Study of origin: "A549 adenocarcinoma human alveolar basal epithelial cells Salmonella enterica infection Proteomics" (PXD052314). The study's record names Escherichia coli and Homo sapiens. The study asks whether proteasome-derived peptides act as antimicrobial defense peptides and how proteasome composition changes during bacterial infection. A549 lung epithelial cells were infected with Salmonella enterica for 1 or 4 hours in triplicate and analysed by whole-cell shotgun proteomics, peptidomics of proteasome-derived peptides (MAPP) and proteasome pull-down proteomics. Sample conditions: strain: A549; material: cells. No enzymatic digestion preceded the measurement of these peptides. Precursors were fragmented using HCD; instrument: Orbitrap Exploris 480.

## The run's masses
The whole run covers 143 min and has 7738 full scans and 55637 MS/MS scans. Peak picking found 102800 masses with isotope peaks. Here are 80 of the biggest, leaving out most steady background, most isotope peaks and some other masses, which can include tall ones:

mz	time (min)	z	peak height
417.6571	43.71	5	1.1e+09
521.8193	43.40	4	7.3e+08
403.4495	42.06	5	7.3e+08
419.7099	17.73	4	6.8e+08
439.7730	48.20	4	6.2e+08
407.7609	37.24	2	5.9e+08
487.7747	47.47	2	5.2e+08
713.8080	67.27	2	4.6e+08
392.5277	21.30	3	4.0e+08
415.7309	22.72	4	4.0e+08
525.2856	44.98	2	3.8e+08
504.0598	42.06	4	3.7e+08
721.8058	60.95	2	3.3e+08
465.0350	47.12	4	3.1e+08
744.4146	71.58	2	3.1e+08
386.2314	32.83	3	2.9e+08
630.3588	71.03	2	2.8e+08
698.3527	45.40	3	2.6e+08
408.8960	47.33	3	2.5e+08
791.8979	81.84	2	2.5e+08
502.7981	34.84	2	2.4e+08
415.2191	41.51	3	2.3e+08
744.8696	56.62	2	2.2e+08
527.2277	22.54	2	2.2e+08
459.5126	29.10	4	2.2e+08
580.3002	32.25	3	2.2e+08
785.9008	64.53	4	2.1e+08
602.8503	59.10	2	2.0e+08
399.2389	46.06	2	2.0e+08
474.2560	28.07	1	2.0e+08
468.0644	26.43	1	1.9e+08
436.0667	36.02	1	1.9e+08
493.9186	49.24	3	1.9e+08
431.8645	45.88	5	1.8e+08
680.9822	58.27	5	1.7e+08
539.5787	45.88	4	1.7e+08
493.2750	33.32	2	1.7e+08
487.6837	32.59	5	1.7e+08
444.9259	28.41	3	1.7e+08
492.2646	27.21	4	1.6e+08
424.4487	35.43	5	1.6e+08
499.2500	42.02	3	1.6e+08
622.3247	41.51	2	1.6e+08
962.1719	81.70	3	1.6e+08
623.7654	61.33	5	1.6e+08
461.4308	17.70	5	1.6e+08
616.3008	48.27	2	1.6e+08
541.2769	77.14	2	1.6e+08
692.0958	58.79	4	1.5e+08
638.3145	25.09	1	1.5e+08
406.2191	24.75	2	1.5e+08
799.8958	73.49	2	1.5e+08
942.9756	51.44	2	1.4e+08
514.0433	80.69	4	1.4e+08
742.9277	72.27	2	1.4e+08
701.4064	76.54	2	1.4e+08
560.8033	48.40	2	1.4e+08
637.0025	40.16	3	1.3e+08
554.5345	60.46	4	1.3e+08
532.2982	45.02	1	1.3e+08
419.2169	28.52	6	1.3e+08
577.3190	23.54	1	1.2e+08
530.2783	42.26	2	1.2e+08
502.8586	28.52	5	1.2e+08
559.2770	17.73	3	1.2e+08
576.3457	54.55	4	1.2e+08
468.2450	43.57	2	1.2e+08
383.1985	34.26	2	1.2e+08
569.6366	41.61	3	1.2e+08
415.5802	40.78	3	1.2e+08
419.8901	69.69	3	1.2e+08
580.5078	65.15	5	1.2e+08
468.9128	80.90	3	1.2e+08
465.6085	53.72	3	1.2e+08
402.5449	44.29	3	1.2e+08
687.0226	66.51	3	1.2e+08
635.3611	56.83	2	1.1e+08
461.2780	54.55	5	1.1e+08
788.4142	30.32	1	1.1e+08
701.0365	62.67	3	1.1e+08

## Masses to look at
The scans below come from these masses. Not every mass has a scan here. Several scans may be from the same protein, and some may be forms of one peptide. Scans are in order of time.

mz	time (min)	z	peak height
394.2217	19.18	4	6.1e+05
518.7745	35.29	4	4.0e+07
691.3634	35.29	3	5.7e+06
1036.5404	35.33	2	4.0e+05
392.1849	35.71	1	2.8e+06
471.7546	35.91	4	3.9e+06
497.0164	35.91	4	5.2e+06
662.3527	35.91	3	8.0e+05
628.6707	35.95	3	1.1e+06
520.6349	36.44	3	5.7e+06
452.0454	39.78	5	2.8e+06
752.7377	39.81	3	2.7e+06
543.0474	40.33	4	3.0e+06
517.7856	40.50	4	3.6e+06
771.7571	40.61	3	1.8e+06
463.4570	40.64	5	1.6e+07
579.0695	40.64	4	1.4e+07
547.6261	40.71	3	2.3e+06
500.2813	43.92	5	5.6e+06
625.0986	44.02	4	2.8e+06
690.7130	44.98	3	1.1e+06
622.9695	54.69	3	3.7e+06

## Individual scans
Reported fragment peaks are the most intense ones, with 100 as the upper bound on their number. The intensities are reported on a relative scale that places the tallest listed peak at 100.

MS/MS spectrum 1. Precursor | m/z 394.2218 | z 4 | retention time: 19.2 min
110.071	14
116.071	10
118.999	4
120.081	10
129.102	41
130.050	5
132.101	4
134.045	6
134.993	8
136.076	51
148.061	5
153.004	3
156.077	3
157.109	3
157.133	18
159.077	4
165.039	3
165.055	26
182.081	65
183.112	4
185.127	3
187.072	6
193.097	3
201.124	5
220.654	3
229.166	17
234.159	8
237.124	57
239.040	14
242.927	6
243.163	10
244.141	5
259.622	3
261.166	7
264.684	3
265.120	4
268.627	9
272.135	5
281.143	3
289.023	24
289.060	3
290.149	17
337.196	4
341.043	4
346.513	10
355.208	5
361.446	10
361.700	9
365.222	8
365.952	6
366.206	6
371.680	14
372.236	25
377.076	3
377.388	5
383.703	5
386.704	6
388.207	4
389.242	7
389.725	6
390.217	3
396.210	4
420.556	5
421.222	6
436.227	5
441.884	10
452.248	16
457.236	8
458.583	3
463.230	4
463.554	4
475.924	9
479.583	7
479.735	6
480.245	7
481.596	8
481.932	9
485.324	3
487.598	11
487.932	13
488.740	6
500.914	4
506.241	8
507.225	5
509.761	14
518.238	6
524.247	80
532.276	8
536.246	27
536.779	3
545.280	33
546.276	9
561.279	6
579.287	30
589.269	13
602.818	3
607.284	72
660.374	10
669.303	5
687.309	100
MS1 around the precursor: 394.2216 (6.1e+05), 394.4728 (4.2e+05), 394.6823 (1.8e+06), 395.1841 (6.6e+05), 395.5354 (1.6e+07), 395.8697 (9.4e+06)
Best match: RSKIADGSVKREDI - probable
Assigned peaks: 132.101 -> y1, 234.159 -> b4-H2O++, 243.163 -> b4++, 244.141 -> b2, 355.208 -> b3-NH3, 372.236 -> b3, 389.725 -> p-H2O++++, 452.248 -> y8++, 481.596 -> b13+++, 481.932 -> b13+++ 13C, 485.324 -> b4, 509.761 -> y9++, 532.276 -> y4, 545.280 -> y10++, 660.374 -> y5

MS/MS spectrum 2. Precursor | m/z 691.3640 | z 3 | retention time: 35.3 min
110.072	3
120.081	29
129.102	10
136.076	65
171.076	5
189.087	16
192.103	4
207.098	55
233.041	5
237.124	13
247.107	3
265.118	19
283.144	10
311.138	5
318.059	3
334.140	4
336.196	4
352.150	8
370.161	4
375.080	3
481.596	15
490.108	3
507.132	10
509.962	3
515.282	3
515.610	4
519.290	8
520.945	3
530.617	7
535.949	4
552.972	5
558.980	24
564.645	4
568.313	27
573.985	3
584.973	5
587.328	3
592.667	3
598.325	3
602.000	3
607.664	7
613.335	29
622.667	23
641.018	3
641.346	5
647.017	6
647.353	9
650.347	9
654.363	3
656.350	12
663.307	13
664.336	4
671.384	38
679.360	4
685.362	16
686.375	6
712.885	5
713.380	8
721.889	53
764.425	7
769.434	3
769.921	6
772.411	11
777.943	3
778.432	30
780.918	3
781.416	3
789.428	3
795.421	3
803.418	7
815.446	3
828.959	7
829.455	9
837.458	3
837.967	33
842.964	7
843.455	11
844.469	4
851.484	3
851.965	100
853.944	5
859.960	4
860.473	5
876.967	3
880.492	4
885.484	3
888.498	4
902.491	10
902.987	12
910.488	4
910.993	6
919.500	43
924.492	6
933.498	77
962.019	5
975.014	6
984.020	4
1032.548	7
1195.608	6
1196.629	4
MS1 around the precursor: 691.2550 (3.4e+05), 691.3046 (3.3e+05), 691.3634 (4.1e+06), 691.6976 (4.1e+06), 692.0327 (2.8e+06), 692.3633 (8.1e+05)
Best match: RSKIADGSVKREDIFYTS - probable
Assigned peaks: 120.081 -> imm(F), 136.076 -> imm(Y), 189.087 -> y2-H2O, 207.098 -> y2, 237.124 -> YT-CO internal, 247.107 -> YT-H2O internal, 265.118 -> YT internal, 283.144 -> FY-CO internal, 311.138 -> FY internal, 336.196 -> b6++, 352.150 -> y3-H2O, 370.161 -> y3, 654.363 -> b6-NH3, 664.336 -> y11-NH3++, 671.384 -> b6, 685.362 -> p-H2O+++, 712.885 -> b13-H2O++, 713.380 -> b13-NH3++, 721.889 -> b13++, 769.434 -> b14-H2O++, 769.921 -> b14-NH3++, 778.432 -> b14++, 842.964 -> b15-H2O++, 843.455 -> b15-NH3++, 851.965 -> b15++, 924.492 -> b16-H2O++, 933.498 -> b16++, 975.014 -> b17-H2O++, 984.020 -> b17++

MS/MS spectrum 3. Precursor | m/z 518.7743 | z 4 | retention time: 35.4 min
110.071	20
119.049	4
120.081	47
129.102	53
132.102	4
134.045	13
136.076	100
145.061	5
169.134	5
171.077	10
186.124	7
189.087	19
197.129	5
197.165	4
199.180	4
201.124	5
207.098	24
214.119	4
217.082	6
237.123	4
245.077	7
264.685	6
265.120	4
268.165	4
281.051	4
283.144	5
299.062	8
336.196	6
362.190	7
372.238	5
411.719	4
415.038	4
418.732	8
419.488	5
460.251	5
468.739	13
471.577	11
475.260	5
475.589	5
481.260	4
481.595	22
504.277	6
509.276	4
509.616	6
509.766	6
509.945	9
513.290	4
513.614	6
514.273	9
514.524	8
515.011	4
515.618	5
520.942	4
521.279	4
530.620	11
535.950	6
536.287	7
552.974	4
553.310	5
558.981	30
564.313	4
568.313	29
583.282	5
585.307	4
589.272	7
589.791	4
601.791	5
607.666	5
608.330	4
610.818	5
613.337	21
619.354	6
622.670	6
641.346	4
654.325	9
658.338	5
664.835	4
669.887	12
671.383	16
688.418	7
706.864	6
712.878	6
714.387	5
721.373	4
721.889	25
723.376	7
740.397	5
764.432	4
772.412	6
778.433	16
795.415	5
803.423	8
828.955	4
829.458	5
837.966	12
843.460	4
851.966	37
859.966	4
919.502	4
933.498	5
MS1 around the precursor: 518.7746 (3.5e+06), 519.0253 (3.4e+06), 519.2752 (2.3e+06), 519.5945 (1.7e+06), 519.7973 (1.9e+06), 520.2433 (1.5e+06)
The same neutral mass as scan 2, in a different charge state and at about the same time. Shared peaks include scan 2's b6, b6++, b13++, b14++, b15++, b16++ and y2.
Best match: RSKIADGSVKREDIFYTS - probable
Assigned peaks: 120.081 -> imm(F), 136.076 -> imm(Y), 145.061 -> GS internal, 186.124 -> b5+++, 189.087 -> y2-H2O, 207.098 -> y2, 217.082 -> ED-CO internal, 237.123 -> YT-CO internal, 245.077 -> ED internal, 265.120 -> YT internal, 336.196 -> b6++, 372.238 -> b3, 481.595 -> b13+++, 513.290 -> b10-NH3++, 514.273 -> p-H2O++++, 514.524 -> p-H2O++++ 13C, 568.313 -> b15+++, 622.670 -> b16+++, 671.383 -> b6, 712.878 -> b13-H2O++, 721.889 -> b13++, 778.433 -> b14++, 843.460 -> b15-NH3++, 851.966 -> b15++, 933.498 -> b16++

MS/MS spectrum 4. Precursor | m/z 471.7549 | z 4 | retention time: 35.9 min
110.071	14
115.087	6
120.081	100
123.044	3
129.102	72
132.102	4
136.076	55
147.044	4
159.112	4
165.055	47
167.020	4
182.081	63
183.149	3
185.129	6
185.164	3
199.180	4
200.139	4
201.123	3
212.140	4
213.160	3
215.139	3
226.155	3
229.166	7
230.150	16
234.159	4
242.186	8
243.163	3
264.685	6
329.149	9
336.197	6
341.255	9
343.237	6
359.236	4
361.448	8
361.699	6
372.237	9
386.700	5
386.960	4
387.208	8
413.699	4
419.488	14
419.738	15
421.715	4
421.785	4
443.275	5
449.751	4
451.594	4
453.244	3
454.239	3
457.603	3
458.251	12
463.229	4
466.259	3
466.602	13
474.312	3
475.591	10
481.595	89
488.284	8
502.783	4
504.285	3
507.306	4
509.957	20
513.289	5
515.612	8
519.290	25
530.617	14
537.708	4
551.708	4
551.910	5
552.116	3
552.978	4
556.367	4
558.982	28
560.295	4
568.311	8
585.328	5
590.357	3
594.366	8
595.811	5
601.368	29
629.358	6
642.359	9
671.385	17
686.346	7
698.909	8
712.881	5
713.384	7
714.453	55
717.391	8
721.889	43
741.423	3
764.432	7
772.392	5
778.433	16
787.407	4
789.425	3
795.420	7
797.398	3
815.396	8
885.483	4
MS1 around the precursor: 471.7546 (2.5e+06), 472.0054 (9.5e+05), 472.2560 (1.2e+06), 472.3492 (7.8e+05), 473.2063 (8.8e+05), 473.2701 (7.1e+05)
Against scan 3, this peptide measures about 188.08 Da lighter. Shared peaks include that scan's b3, b6, b6++, b13++, b13+++, b14++ and b15+++.
Best match: RSKIADGSVKREDIFY - probable
Assigned peaks: 120.081 -> imm(F), 136.076 -> imm(Y), 182.081 -> y1, 185.129 -> IA internal, 234.159 -> b4-H2O++, 242.186 -> KI internal, 243.163 -> b4++, 329.149 -> y2, 336.197 -> b6++, 372.237 -> b3, 481.595 -> b13+++, 513.289 -> b10-NH3++, 519.290 -> b14+++, 568.311 -> b15+++, 671.385 -> b6, 712.881 -> b13-H2O++, 713.384 -> b13-NH3++, 721.889 -> b13++, 778.433 -> b14++

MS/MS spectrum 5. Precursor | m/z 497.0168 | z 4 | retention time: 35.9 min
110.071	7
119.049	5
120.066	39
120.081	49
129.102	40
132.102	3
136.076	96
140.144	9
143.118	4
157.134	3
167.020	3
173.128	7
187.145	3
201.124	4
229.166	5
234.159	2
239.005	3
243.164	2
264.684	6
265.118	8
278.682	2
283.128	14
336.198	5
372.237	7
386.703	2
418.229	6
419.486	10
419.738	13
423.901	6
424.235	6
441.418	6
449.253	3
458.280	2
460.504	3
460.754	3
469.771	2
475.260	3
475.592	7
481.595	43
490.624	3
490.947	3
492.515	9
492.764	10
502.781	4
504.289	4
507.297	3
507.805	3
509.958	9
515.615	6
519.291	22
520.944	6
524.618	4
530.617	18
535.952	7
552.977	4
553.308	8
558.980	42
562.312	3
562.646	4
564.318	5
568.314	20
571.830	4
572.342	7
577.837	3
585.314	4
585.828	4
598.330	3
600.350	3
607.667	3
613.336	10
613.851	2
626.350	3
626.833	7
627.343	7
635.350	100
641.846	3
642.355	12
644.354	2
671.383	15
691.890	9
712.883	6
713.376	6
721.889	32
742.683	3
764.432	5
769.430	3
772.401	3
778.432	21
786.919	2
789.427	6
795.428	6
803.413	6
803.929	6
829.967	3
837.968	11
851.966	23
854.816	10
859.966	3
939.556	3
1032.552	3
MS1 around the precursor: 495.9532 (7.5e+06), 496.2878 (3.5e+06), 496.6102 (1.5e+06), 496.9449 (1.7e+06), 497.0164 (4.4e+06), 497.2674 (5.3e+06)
Compared with scan 3, the neutral mass is about 87.03 Da lighter. Shared peaks include scan 3's b3, b6, b6++, b13++, b13+++, b14++, b15++ and b15+++. Shifted by that mass: that scan's y2 to 120.066 (y1 here).
Best match: RSKIADGSVKREDIFYT - confident
Assigned peaks: 120.066 -> y1, 120.081 -> imm(F), 136.076 -> imm(Y), 234.159 -> b4-H2O++, 243.164 -> b4++, 265.118 -> y2-H2O, 278.682 -> b5++, 283.128 -> y2, 336.198 -> b6++, 372.237 -> b3, 481.595 -> b13+++, 492.515 -> p-H2O++++, 492.764 -> p-NH3++++, 519.291 -> b14+++, 568.314 -> b15+++, 671.383 -> b6, 712.883 -> b13-H2O++, 713.376 -> b13-NH3++, 721.889 -> b13++, 769.430 -> b14-H2O++, 778.432 -> b14++, 851.966 -> b15++

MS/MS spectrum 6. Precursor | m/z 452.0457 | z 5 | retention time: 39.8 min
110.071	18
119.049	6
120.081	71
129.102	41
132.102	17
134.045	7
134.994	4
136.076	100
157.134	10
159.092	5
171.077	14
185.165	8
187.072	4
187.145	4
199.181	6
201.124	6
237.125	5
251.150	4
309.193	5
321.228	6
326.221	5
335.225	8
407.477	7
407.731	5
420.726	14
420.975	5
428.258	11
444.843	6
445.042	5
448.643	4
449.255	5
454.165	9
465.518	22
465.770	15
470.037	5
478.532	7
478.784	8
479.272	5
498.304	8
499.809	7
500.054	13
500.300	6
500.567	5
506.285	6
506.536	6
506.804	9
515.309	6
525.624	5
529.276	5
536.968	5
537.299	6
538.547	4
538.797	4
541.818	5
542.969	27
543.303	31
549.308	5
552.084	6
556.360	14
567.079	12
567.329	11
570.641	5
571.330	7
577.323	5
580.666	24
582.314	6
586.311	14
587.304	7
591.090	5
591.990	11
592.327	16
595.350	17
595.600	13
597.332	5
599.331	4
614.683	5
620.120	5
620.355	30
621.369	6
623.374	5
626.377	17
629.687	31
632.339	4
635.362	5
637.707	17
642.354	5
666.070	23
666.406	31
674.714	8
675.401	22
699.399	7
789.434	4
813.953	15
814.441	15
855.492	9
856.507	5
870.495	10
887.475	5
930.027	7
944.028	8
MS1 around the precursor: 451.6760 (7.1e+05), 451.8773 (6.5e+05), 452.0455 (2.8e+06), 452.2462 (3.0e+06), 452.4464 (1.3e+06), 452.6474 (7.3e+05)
Compared with scan 2, this peptide measures about 184.12 Da heavier. Moved by the same mass, divided by the ion's charge: that scan's b13++ to 813.953 (b15++ here), b14++ to 870.495 (b16++ here), b15++ to 944.028 (b17++ here).
Best match: AIRSKIADGSVKREDIFYTS - probable
Assigned peaks: 120.081 -> imm(F), 136.076 -> imm(Y), 157.134 -> a2, 326.221 -> b6-H2O++, 335.225 -> b6++, 428.258 -> b4, 448.643 -> p-NH3^5, 529.276 -> KRED internal, 542.969 -> b15+++, 543.303 -> b15+++ 13C, 556.360 -> b5, 580.666 -> b16+++, 629.687 -> b17+++, 813.953 -> b15++, 870.495 -> b16++, 944.028 -> b17++

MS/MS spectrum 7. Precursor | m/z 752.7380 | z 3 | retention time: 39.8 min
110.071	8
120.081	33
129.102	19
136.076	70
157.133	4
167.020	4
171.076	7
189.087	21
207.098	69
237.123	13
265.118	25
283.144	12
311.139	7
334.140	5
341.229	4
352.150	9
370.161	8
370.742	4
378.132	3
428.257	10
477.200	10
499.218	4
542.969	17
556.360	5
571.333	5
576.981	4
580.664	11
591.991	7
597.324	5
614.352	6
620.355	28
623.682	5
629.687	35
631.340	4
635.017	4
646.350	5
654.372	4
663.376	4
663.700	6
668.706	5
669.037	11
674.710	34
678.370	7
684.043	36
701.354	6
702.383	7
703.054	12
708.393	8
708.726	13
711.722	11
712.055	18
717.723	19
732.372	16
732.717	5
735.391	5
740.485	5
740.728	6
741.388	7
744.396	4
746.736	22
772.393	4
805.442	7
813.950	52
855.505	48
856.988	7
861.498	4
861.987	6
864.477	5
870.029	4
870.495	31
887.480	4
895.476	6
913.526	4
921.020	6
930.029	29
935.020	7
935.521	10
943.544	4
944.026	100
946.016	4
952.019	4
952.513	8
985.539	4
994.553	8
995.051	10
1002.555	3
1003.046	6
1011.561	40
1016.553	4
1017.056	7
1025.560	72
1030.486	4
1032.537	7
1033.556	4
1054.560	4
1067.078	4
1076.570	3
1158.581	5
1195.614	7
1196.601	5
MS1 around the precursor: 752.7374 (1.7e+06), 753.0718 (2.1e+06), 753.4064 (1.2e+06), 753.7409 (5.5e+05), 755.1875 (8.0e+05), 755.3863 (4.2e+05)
The same neutral mass as scan 6, in a different charge state and at about the same time. The peaks in common include scan 6's b4, b5, b15++, b16++ and b17++.
Best match: AIRSKIADGSVKREDIFYTS - confident
Assigned peaks: 120.081 -> imm(F), 136.076 -> imm(Y), 157.133 -> a2, 189.087 -> y2-H2O, 207.098 -> y2, 237.123 -> YT-CO internal, 265.118 -> YT internal, 283.144 -> FY-CO internal, 311.139 -> FY internal, 341.229 -> b3, 352.150 -> y3-H2O, 370.161 -> y3, 370.742 -> b7++, 428.257 -> b4, 499.218 -> y4-H2O, 556.360 -> b5, 701.354 -> y12++, 740.485 -> b7, 746.736 -> p-H2O+++, 805.442 -> b15-NH3++, 813.950 -> b15++, 855.505 -> b8, 861.987 -> b16-NH3++, 870.495 -> b16++, 935.020 -> b17-H2O++, 935.521 -> b17-NH3++, 944.026 -> b17++, 1016.553 -> b18-H2O++, 1017.056 -> b18-NH3++, 1025.560 -> b18++, 1030.486 -> y8, 1067.078 -> b19-H2O++, 1158.581 -> y9

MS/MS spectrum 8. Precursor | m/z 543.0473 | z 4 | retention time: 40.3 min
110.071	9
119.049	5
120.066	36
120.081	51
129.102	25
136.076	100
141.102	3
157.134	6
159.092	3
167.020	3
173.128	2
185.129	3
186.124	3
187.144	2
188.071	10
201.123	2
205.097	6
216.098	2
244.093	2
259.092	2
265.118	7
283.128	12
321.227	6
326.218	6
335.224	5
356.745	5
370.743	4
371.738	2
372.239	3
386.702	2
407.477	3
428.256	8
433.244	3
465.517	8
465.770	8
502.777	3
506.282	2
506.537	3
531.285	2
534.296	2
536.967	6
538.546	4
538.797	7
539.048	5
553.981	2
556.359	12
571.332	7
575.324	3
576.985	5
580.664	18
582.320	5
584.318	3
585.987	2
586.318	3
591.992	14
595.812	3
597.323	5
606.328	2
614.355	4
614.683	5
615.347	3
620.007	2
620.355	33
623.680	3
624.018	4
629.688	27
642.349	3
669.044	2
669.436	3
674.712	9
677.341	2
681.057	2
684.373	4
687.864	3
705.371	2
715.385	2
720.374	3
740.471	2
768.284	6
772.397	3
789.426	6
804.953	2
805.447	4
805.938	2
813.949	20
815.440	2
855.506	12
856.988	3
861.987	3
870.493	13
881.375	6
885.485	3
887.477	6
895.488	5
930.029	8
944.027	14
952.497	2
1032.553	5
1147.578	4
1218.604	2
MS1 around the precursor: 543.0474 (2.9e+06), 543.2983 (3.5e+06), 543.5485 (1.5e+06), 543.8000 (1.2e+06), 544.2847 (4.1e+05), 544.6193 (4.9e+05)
Against scan 6, the neutral mass is about 87.03 Da lighter. Recurring here: that scan's b5, b6++, b15++, b16++, b16+++, b17++ and b17+++.
Best match: AIRSKIADGSVKREDIFYT - confident
Assigned peaks: 120.066 -> y1, 120.081 -> imm(F), 136.076 -> imm(Y), 157.134 -> a2, 185.129 -> b2, 186.124 -> b5+++, 244.093 -> ADG internal, 265.118 -> y2-H2O, 283.128 -> y2, 326.218 -> b6-H2O++, 335.224 -> b6++, 370.743 -> b7++, 372.239 -> RSK internal, 538.546 -> p-H2O++++, 538.797 -> p-NH3++++, 539.048 -> p-NH3++++ 13C, 556.359 -> b5, 580.664 -> b16+++, 629.688 -> b17+++, 669.436 -> b6, 740.471 -> b7, 804.953 -> b15-H2O++, 813.949 -> b15++, 855.506 -> b8, 861.987 -> b16-NH3++, 870.493 -> b16++, 944.027 -> b17++

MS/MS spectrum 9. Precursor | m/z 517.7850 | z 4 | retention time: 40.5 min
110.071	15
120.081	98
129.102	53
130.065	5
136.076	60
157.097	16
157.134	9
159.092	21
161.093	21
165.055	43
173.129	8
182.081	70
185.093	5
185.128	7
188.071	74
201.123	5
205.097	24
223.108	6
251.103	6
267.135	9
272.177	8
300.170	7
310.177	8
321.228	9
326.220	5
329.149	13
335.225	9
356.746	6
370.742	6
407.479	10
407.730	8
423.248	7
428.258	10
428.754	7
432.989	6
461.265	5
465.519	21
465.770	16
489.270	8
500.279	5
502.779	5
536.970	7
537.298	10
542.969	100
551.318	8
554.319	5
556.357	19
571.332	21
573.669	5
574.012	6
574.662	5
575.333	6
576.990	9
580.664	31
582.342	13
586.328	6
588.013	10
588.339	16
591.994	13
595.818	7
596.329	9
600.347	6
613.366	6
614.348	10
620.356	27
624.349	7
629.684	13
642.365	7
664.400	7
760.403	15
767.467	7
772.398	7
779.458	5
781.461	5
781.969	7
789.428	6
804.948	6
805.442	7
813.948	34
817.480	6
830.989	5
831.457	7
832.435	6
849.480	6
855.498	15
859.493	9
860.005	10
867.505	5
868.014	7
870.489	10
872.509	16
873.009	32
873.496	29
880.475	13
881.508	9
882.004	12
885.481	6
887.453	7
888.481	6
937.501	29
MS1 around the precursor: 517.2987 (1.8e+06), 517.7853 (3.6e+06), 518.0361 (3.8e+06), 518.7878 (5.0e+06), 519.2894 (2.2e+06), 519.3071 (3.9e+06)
Relative to scan 8, this peptide measures about 101.05 Da lighter. Recurring here: that scan's b5, b6++, b7++, b8, b15++, b16++, b16+++ and b17+++. Moved by the same mass: scan 8's y2 to 182.081 (y1 here).
Best match: AIRSKIADGSVKREDIFY - confident
Assigned peaks: 120.081 -> imm(F), 136.076 -> imm(Y), 157.134 -> a2, 182.081 -> y1, 185.128 -> b2, 326.220 -> b6-H2O++, 329.149 -> y2, 335.225 -> b6++, 370.742 -> b7++, 428.258 -> b4, 500.279 -> b10++, 542.969 -> b15+++, 556.357 -> b5, 580.664 -> b16+++, 629.684 -> b17+++, 804.948 -> b15-H2O++, 805.442 -> b15-NH3++, 813.948 -> b15++, 855.498 -> b8, 870.489 -> b16++

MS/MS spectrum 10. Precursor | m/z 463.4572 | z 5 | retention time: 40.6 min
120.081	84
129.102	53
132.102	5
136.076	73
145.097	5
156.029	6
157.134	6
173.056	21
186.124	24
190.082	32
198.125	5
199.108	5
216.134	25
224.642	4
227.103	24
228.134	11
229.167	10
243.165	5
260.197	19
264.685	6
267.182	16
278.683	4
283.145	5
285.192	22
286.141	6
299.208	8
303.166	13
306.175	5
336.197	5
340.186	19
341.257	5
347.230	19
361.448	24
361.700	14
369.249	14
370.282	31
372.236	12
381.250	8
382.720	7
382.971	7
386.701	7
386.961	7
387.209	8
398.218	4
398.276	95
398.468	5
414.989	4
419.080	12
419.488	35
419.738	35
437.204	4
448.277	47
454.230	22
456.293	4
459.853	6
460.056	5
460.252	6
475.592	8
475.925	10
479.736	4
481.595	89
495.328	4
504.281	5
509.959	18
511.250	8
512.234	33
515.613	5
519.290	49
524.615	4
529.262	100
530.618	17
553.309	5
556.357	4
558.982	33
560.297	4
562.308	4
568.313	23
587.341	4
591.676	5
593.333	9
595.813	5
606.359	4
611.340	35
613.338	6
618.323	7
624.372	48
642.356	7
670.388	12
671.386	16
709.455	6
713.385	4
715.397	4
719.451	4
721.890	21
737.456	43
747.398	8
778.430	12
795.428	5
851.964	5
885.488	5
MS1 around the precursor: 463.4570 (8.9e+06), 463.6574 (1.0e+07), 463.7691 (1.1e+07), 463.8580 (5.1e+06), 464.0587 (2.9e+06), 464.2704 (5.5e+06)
Compared with scan 2, this peptide measures about 241.18 Da heavier. The peaks in common include scan 2's b6, b6++, b13++, b14++ and b15++. Shifted by that mass: that scan's y2 to 448.277 (y4 here), y3 to 611.340 (y5 here).
Best match: RSKIADGSVKREDIFYTSKL - confident
Assigned peaks: 120.081 -> imm(F), 132.102 -> y1, 136.076 -> imm(Y), 186.124 -> b5+++, 224.642 -> y4++, 243.165 -> b4++, 260.197 -> y2, 278.683 -> b5++, 306.175 -> y5++, 336.197 -> b6++, 347.230 -> y3, 372.236 -> b3, 448.277 -> y4, 459.853 -> p-H2O^5, 460.056 -> p-NH3^5, 460.252 -> p-NH3^5 13C, 481.595 -> b13+++, 519.290 -> b14+++, 556.357 -> b5, 568.313 -> b15+++, 593.333 -> y5-H2O, 611.340 -> y5, 671.386 -> b6, 721.890 -> b13++, 778.430 -> b14++, 851.964 -> b15++

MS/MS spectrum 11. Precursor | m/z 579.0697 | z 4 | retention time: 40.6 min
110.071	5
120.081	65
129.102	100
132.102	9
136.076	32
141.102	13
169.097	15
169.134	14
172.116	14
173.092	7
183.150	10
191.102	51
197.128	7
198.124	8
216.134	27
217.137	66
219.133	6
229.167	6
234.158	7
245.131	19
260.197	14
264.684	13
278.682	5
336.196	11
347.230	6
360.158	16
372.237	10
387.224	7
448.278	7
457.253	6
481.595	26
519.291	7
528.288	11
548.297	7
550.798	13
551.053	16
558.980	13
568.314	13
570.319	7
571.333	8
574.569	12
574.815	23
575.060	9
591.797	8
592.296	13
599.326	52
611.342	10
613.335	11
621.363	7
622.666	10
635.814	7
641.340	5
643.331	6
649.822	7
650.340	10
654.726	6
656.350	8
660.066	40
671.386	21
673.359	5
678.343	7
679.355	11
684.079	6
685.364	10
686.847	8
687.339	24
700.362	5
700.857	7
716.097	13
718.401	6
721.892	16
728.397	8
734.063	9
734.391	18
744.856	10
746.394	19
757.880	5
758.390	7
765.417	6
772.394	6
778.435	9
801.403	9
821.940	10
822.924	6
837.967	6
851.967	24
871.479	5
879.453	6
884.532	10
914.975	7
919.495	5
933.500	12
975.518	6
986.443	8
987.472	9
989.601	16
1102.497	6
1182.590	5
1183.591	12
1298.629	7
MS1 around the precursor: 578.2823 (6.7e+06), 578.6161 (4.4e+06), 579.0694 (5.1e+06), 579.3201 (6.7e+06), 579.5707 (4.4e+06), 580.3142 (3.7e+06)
The same neutral mass as scan 10, at another charge and at about the same time. Shared peaks include scan 10's b14+++, b15++, b15+++, y1, y2, y3, y4 and y5.
Best match: RSKIADGSVKREDIFYTSKL - confident
Assigned peaks: 120.081 -> imm(F), 132.102 -> y1, 136.076 -> imm(Y), 234.158 -> b4-H2O++, 260.197 -> y2, 278.682 -> b5++, 336.196 -> b6++, 347.230 -> y3, 372.237 -> b3, 448.278 -> y4, 481.595 -> b13+++, 519.291 -> b14+++, 548.297 -> y14+++, 568.314 -> b15+++, 574.569 -> p-H2O++++, 574.815 -> p-NH3++++, 611.342 -> y5, 622.666 -> b16+++, 656.350 -> b17+++, 671.386 -> b6, 685.364 -> b18+++, 721.892 -> b13++, 728.397 -> b7, 778.435 -> b14++, 821.940 -> y14++, 851.967 -> b15++, 879.453 -> y15++, 914.975 -> y16++, 933.500 -> b16++, 975.518 -> b17-NH3++

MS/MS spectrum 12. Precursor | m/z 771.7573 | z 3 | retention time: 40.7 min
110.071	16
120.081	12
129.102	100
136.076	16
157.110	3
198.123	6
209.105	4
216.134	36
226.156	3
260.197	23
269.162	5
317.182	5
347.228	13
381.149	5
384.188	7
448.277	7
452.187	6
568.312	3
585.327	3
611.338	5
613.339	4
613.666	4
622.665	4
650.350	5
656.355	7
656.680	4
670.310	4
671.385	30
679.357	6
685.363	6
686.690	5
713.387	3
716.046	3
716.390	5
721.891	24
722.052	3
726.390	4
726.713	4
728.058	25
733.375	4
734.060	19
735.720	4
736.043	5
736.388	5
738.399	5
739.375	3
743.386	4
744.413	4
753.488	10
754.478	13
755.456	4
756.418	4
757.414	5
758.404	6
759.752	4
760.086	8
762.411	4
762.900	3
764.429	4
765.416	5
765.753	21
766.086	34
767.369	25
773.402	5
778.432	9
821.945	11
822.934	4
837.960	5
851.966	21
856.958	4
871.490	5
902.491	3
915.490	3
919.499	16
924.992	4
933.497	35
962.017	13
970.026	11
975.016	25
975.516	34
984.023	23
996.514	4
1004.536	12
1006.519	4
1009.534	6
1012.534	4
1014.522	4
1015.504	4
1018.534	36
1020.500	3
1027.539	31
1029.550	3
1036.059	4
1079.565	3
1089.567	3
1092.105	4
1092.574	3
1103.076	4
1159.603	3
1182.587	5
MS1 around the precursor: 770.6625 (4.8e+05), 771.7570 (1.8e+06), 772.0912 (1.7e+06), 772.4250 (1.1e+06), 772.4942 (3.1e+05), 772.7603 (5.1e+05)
The same neutral mass as scan 11, at another charge and at about the same time. Recurring here: that scan's b14++, b15++, b16++, y2, y3, y4, y5 and y14++.
Best match: RSKIADGSVKREDIFYTSKL - probable
Assigned peaks: 120.081 -> imm(F), 136.076 -> imm(Y), 198.123 -> SK-H2O internal, 216.134 -> SK internal, 260.197 -> y2, 317.182 -> TSK internal, 347.228 -> y3, 448.277 -> y4, 611.338 -> y5, 671.385 -> b6, 721.891 -> b13++, 758.404 -> y6, 765.753 -> p-H2O+++, 766.086 -> p-NH3+++, 778.432 -> b14++, 821.945 -> y14++, 851.966 -> b15++, 871.490 -> y7, 924.992 -> b16-NH3++, 933.497 -> b16++, 975.016 -> b17-H2O++, 975.516 -> b17-NH3++, 984.023 -> b17++, 1018.534 -> b18-H2O++, 1027.539 -> b18++

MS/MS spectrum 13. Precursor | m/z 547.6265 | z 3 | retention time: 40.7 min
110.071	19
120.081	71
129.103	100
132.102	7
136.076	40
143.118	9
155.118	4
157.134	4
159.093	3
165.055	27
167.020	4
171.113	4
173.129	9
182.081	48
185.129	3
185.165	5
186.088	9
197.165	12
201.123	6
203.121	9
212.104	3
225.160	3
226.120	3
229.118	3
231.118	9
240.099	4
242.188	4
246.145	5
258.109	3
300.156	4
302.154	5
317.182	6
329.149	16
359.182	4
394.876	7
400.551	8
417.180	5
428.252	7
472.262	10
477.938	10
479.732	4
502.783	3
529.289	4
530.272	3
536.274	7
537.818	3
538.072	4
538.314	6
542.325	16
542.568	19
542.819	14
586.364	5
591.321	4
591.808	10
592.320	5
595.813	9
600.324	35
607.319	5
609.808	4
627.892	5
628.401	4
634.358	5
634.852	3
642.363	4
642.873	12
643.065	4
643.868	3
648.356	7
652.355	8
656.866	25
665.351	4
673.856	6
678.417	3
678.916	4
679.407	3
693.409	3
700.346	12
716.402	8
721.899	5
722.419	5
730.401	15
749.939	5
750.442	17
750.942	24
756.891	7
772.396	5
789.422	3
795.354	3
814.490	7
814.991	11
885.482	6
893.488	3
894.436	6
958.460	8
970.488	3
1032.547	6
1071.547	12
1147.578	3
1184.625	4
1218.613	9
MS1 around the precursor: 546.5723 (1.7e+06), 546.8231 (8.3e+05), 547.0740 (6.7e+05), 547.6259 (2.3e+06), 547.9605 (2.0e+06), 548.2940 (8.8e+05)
Compared with scan 4, this peptide measures about 243.13 Da lighter. Shared peaks include scan 4's y1 and y2. Moved by the same mass, divided by the ion's charge: that scan's b6 to 428.252 (b4 here), b13++ to 600.324 (b11++ here), b14++ to 656.866 (b12++ here).
Best match: KIADGSVKREDIFY - confident
Assigned peaks: 120.081 -> imm(F), 136.076 -> imm(Y), 182.081 -> y1, 225.160 -> b2-NH3, 242.188 -> b2, 300.156 -> IAD internal, 329.149 -> y2, 428.252 -> b4, 591.321 -> b11-H2O++, 591.808 -> b11-NH3++, 600.324 -> b11++, 607.319 -> y10++, 648.356 -> b12-NH3++, 656.866 -> b12++, 700.346 -> y12++, 730.401 -> b13++, 756.891 -> y13++

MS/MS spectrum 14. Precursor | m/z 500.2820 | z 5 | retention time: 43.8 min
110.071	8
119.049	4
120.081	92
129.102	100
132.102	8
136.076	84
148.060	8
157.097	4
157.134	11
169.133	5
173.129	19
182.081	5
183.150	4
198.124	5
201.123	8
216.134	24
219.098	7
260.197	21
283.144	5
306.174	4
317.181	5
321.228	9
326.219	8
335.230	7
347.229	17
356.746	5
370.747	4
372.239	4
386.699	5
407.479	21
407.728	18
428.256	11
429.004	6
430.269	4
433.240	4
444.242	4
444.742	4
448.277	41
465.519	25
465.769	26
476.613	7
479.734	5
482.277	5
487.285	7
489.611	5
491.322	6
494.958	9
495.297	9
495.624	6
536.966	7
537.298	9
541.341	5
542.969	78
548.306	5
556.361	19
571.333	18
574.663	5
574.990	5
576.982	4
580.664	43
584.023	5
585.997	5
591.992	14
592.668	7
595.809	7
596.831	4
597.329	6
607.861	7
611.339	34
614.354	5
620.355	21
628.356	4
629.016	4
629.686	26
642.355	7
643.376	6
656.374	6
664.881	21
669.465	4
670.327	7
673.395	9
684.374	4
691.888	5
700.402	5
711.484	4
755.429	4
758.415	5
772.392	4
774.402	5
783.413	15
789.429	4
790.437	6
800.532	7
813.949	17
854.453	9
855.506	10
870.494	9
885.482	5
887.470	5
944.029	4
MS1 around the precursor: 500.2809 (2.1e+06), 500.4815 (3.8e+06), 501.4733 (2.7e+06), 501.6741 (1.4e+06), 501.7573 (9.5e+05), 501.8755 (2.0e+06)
Against scan 12, the neutral mass is about 184.12 Da heavier. Recurring here: that scan's y2, y3, y4, y5 and y6. Shifted by that mass, divided by the ion's charge: that scan's b6 to 855.506 (b8 here), b13++ to 813.949 (b15++ here), b14++ to 870.494 (b16++ here), b15++ to 944.029 (b17++ here).
Best match: AIRSKIADGSVKREDIFYTSKL - confident
Assigned peaks: 120.081 -> imm(F), 132.102 -> y1, 136.076 -> imm(Y), 157.134 -> a2, 198.124 -> SK-H2O internal, 216.134 -> SK internal, 260.197 -> y2, 306.174 -> y5++, 317.181 -> TSK internal, 326.219 -> b6-H2O++, 347.229 -> y3, 370.747 -> b7++, 372.239 -> RSK internal, 428.256 -> b4, 430.269 -> y4-H2O, 448.277 -> y4, 542.969 -> b15+++, 548.306 -> y14+++, 556.361 -> b5, 580.664 -> b16+++, 611.339 -> y5, 629.686 -> b17+++, 758.415 -> y6, 789.429 -> b21+++, 813.949 -> b15++, 855.506 -> b8, 870.494 -> b16++, 944.029 -> b17++

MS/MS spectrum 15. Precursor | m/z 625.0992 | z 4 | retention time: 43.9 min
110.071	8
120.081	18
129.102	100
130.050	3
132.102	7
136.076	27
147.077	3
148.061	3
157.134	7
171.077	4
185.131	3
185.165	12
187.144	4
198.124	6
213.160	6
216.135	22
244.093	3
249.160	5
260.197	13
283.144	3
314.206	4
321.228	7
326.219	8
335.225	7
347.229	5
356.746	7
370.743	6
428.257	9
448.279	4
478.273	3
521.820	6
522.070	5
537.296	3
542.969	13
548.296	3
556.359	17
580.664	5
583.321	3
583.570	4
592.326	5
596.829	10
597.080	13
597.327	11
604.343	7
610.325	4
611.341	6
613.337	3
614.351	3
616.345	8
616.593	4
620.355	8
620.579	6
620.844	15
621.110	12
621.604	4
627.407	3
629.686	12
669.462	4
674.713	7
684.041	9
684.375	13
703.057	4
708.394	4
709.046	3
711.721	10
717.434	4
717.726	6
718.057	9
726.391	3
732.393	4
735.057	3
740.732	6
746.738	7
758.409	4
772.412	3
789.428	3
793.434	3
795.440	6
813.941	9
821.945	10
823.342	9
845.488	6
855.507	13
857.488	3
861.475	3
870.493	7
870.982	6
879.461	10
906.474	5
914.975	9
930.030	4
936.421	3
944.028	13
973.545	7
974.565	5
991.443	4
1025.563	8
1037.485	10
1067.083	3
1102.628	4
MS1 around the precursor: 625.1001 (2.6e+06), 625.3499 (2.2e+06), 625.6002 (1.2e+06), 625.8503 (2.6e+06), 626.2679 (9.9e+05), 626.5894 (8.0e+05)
Same neutral mass as scan 14, at another charge and at about the same time. The peaks in common include scan 14's b21+++, y1, y2, y3, y4, y5, y6 and y14+++.
Best match: AIRSKIADGSVKREDIFYTSKL - confident
Assigned peaks: 120.081 -> imm(F), 132.102 -> y1, 136.076 -> imm(Y), 157.134 -> a2, 185.131 -> b2, 244.093 -> ADG internal, 260.197 -> y2, 326.219 -> b6-H2O++, 335.225 -> b6++, 347.229 -> y3, 370.743 -> b7++, 428.257 -> b4, 448.279 -> y4, 542.969 -> b15+++, 548.296 -> y14+++, 556.359 -> b5, 580.664 -> b16+++, 610.325 -> y16+++, 611.341 -> y5, 620.844 -> p-NH3++++, 629.686 -> b17+++, 684.041 -> b18+++, 684.375 -> b18+++ 13C, 717.726 -> b19+++, 718.057 -> b19+++ 13C, 746.738 -> b20+++, 758.409 -> y6, 789.428 -> b21+++, 793.434 -> y13++, 813.941 -> b15++, 821.945 -> y14++, 855.507 -> b8, 870.493 -> b16++, 879.461 -> y15++, 906.474 -> y16-NH3++, 914.975 -> y16++, 944.028 -> b17++, 1025.563 -> b18++, 1067.083 -> b19-H2O++

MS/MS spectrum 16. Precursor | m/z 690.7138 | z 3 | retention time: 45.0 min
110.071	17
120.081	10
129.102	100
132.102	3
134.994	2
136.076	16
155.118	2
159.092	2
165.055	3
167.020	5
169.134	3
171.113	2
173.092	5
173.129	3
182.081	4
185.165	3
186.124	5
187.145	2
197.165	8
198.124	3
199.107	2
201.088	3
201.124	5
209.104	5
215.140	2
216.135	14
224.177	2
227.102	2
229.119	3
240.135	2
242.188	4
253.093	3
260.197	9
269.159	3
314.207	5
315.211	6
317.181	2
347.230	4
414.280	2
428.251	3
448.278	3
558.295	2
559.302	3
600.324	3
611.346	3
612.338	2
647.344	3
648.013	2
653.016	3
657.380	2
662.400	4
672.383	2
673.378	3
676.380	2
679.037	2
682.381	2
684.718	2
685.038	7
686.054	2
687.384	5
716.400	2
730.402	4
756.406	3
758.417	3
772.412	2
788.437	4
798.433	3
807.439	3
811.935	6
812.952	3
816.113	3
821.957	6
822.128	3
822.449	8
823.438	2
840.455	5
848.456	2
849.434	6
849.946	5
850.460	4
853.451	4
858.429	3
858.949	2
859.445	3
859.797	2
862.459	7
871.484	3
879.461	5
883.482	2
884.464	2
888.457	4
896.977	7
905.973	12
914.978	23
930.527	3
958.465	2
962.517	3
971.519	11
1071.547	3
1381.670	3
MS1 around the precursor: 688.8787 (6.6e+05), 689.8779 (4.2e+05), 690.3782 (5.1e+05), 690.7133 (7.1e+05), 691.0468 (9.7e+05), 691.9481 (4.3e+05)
Relative to scan 10, this peptide measures about 243.13 Da lighter. Shared peaks include scan 10's y1, y2, y3, y4 and y5. Moved by the same mass, divided by the ion's charge: scan 10's b6 to 428.251 (b4 here), b13++ to 600.324 (b11++ here), b15++ to 730.402 (b13++ here).
Best match: KIADGSVKREDIFYTSKL - confident
Assigned peaks: 120.081 -> imm(F), 132.102 -> y1, 136.076 -> imm(Y), 224.177 -> b2-H2O, 242.188 -> b2, 260.197 -> y2, 317.181 -> TSK internal, 347.230 -> y3, 428.251 -> b4, 448.278 -> y4, 600.324 -> b11++, 611.346 -> y5, 648.013 -> y17+++, 685.038 -> p-NH3+++, 730.402 -> b13++, 758.417 -> y6, 811.935 -> b14++, 853.451 -> b15-H2O++, 862.459 -> b15++, 879.461 -> y15++, 905.973 -> b16++, 914.978 -> y16++, 962.517 -> y17-H2O++, 971.519 -> y17++

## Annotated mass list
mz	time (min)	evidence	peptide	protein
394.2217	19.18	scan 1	RSKIADGSVKREDI	AKR1C1 (or a close relative)
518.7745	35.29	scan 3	RSKIADGSVKREDIFYTS	AKR1C1 (or a close relative)
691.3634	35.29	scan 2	RSKIADGSVKREDIFYTS	AKR1C1 (or a close relative)
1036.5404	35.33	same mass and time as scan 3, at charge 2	RSKIADGSVKREDIFYTS	AKR1C1 (or a close relative)
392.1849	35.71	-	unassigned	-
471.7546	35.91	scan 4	RSKIADGSVKREDIFY	AKR1C1 (or a close relative)
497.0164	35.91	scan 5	RSKIADGSVKREDIFYT	AKR1C1 (or a close relative)
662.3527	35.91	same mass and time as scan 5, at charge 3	RSKIADGSVKREDIFYT	AKR1C1 (or a close relative)
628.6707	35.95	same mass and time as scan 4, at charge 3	RSKIADGSVKREDIFY	AKR1C1 (or a close relative)
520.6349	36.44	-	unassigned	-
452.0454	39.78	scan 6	AIRSKIADGSVKREDIFYTS	AKR1C1 (or a close relative)
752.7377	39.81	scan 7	AIRSKIADGSVKREDIFYTS	AKR1C1 (or a close relative)
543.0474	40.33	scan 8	AIRSKIADGSVKREDIFYT	AKR1C1 (or a close relative)
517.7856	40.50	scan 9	AIRSKIADGSVKREDIFY	AKR1C1 (or a close relative)
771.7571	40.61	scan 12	RSKIADGSVKREDIFYTSKL	AKR1C1 (or a close relative)
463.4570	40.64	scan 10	RSKIADGSVKREDIFYTSKL	AKR1C1 (or a close relative)
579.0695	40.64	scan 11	RSKIADGSVKREDIFYTSKL	AKR1C1 (or a close relative)
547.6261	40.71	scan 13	KIADGSVKREDIFY	AKR1C1 (or a close relative)
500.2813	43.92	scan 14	AIRSKIADGSVKREDIFYTSKL	AKR1C1 (or a close relative)
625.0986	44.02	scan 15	AIRSKIADGSVKREDIFYTSKL	AKR1C1 (or a close relative)
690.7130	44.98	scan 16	KIADGSVKREDIFYTSKL	AKR1C1 (or a close relative)
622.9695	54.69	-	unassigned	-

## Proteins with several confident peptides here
- Scans 1, 2, 3, 4, 5, 6, 7, 8, 9, 10, 11, 12, 13, 14, 15 and 16: 11 peptides of Aldo-keto reductase family 1 member C1 (AKR1C1, Q04828). These scans cover residues 64-85 of its 323 residues. Each could also come from a close relative.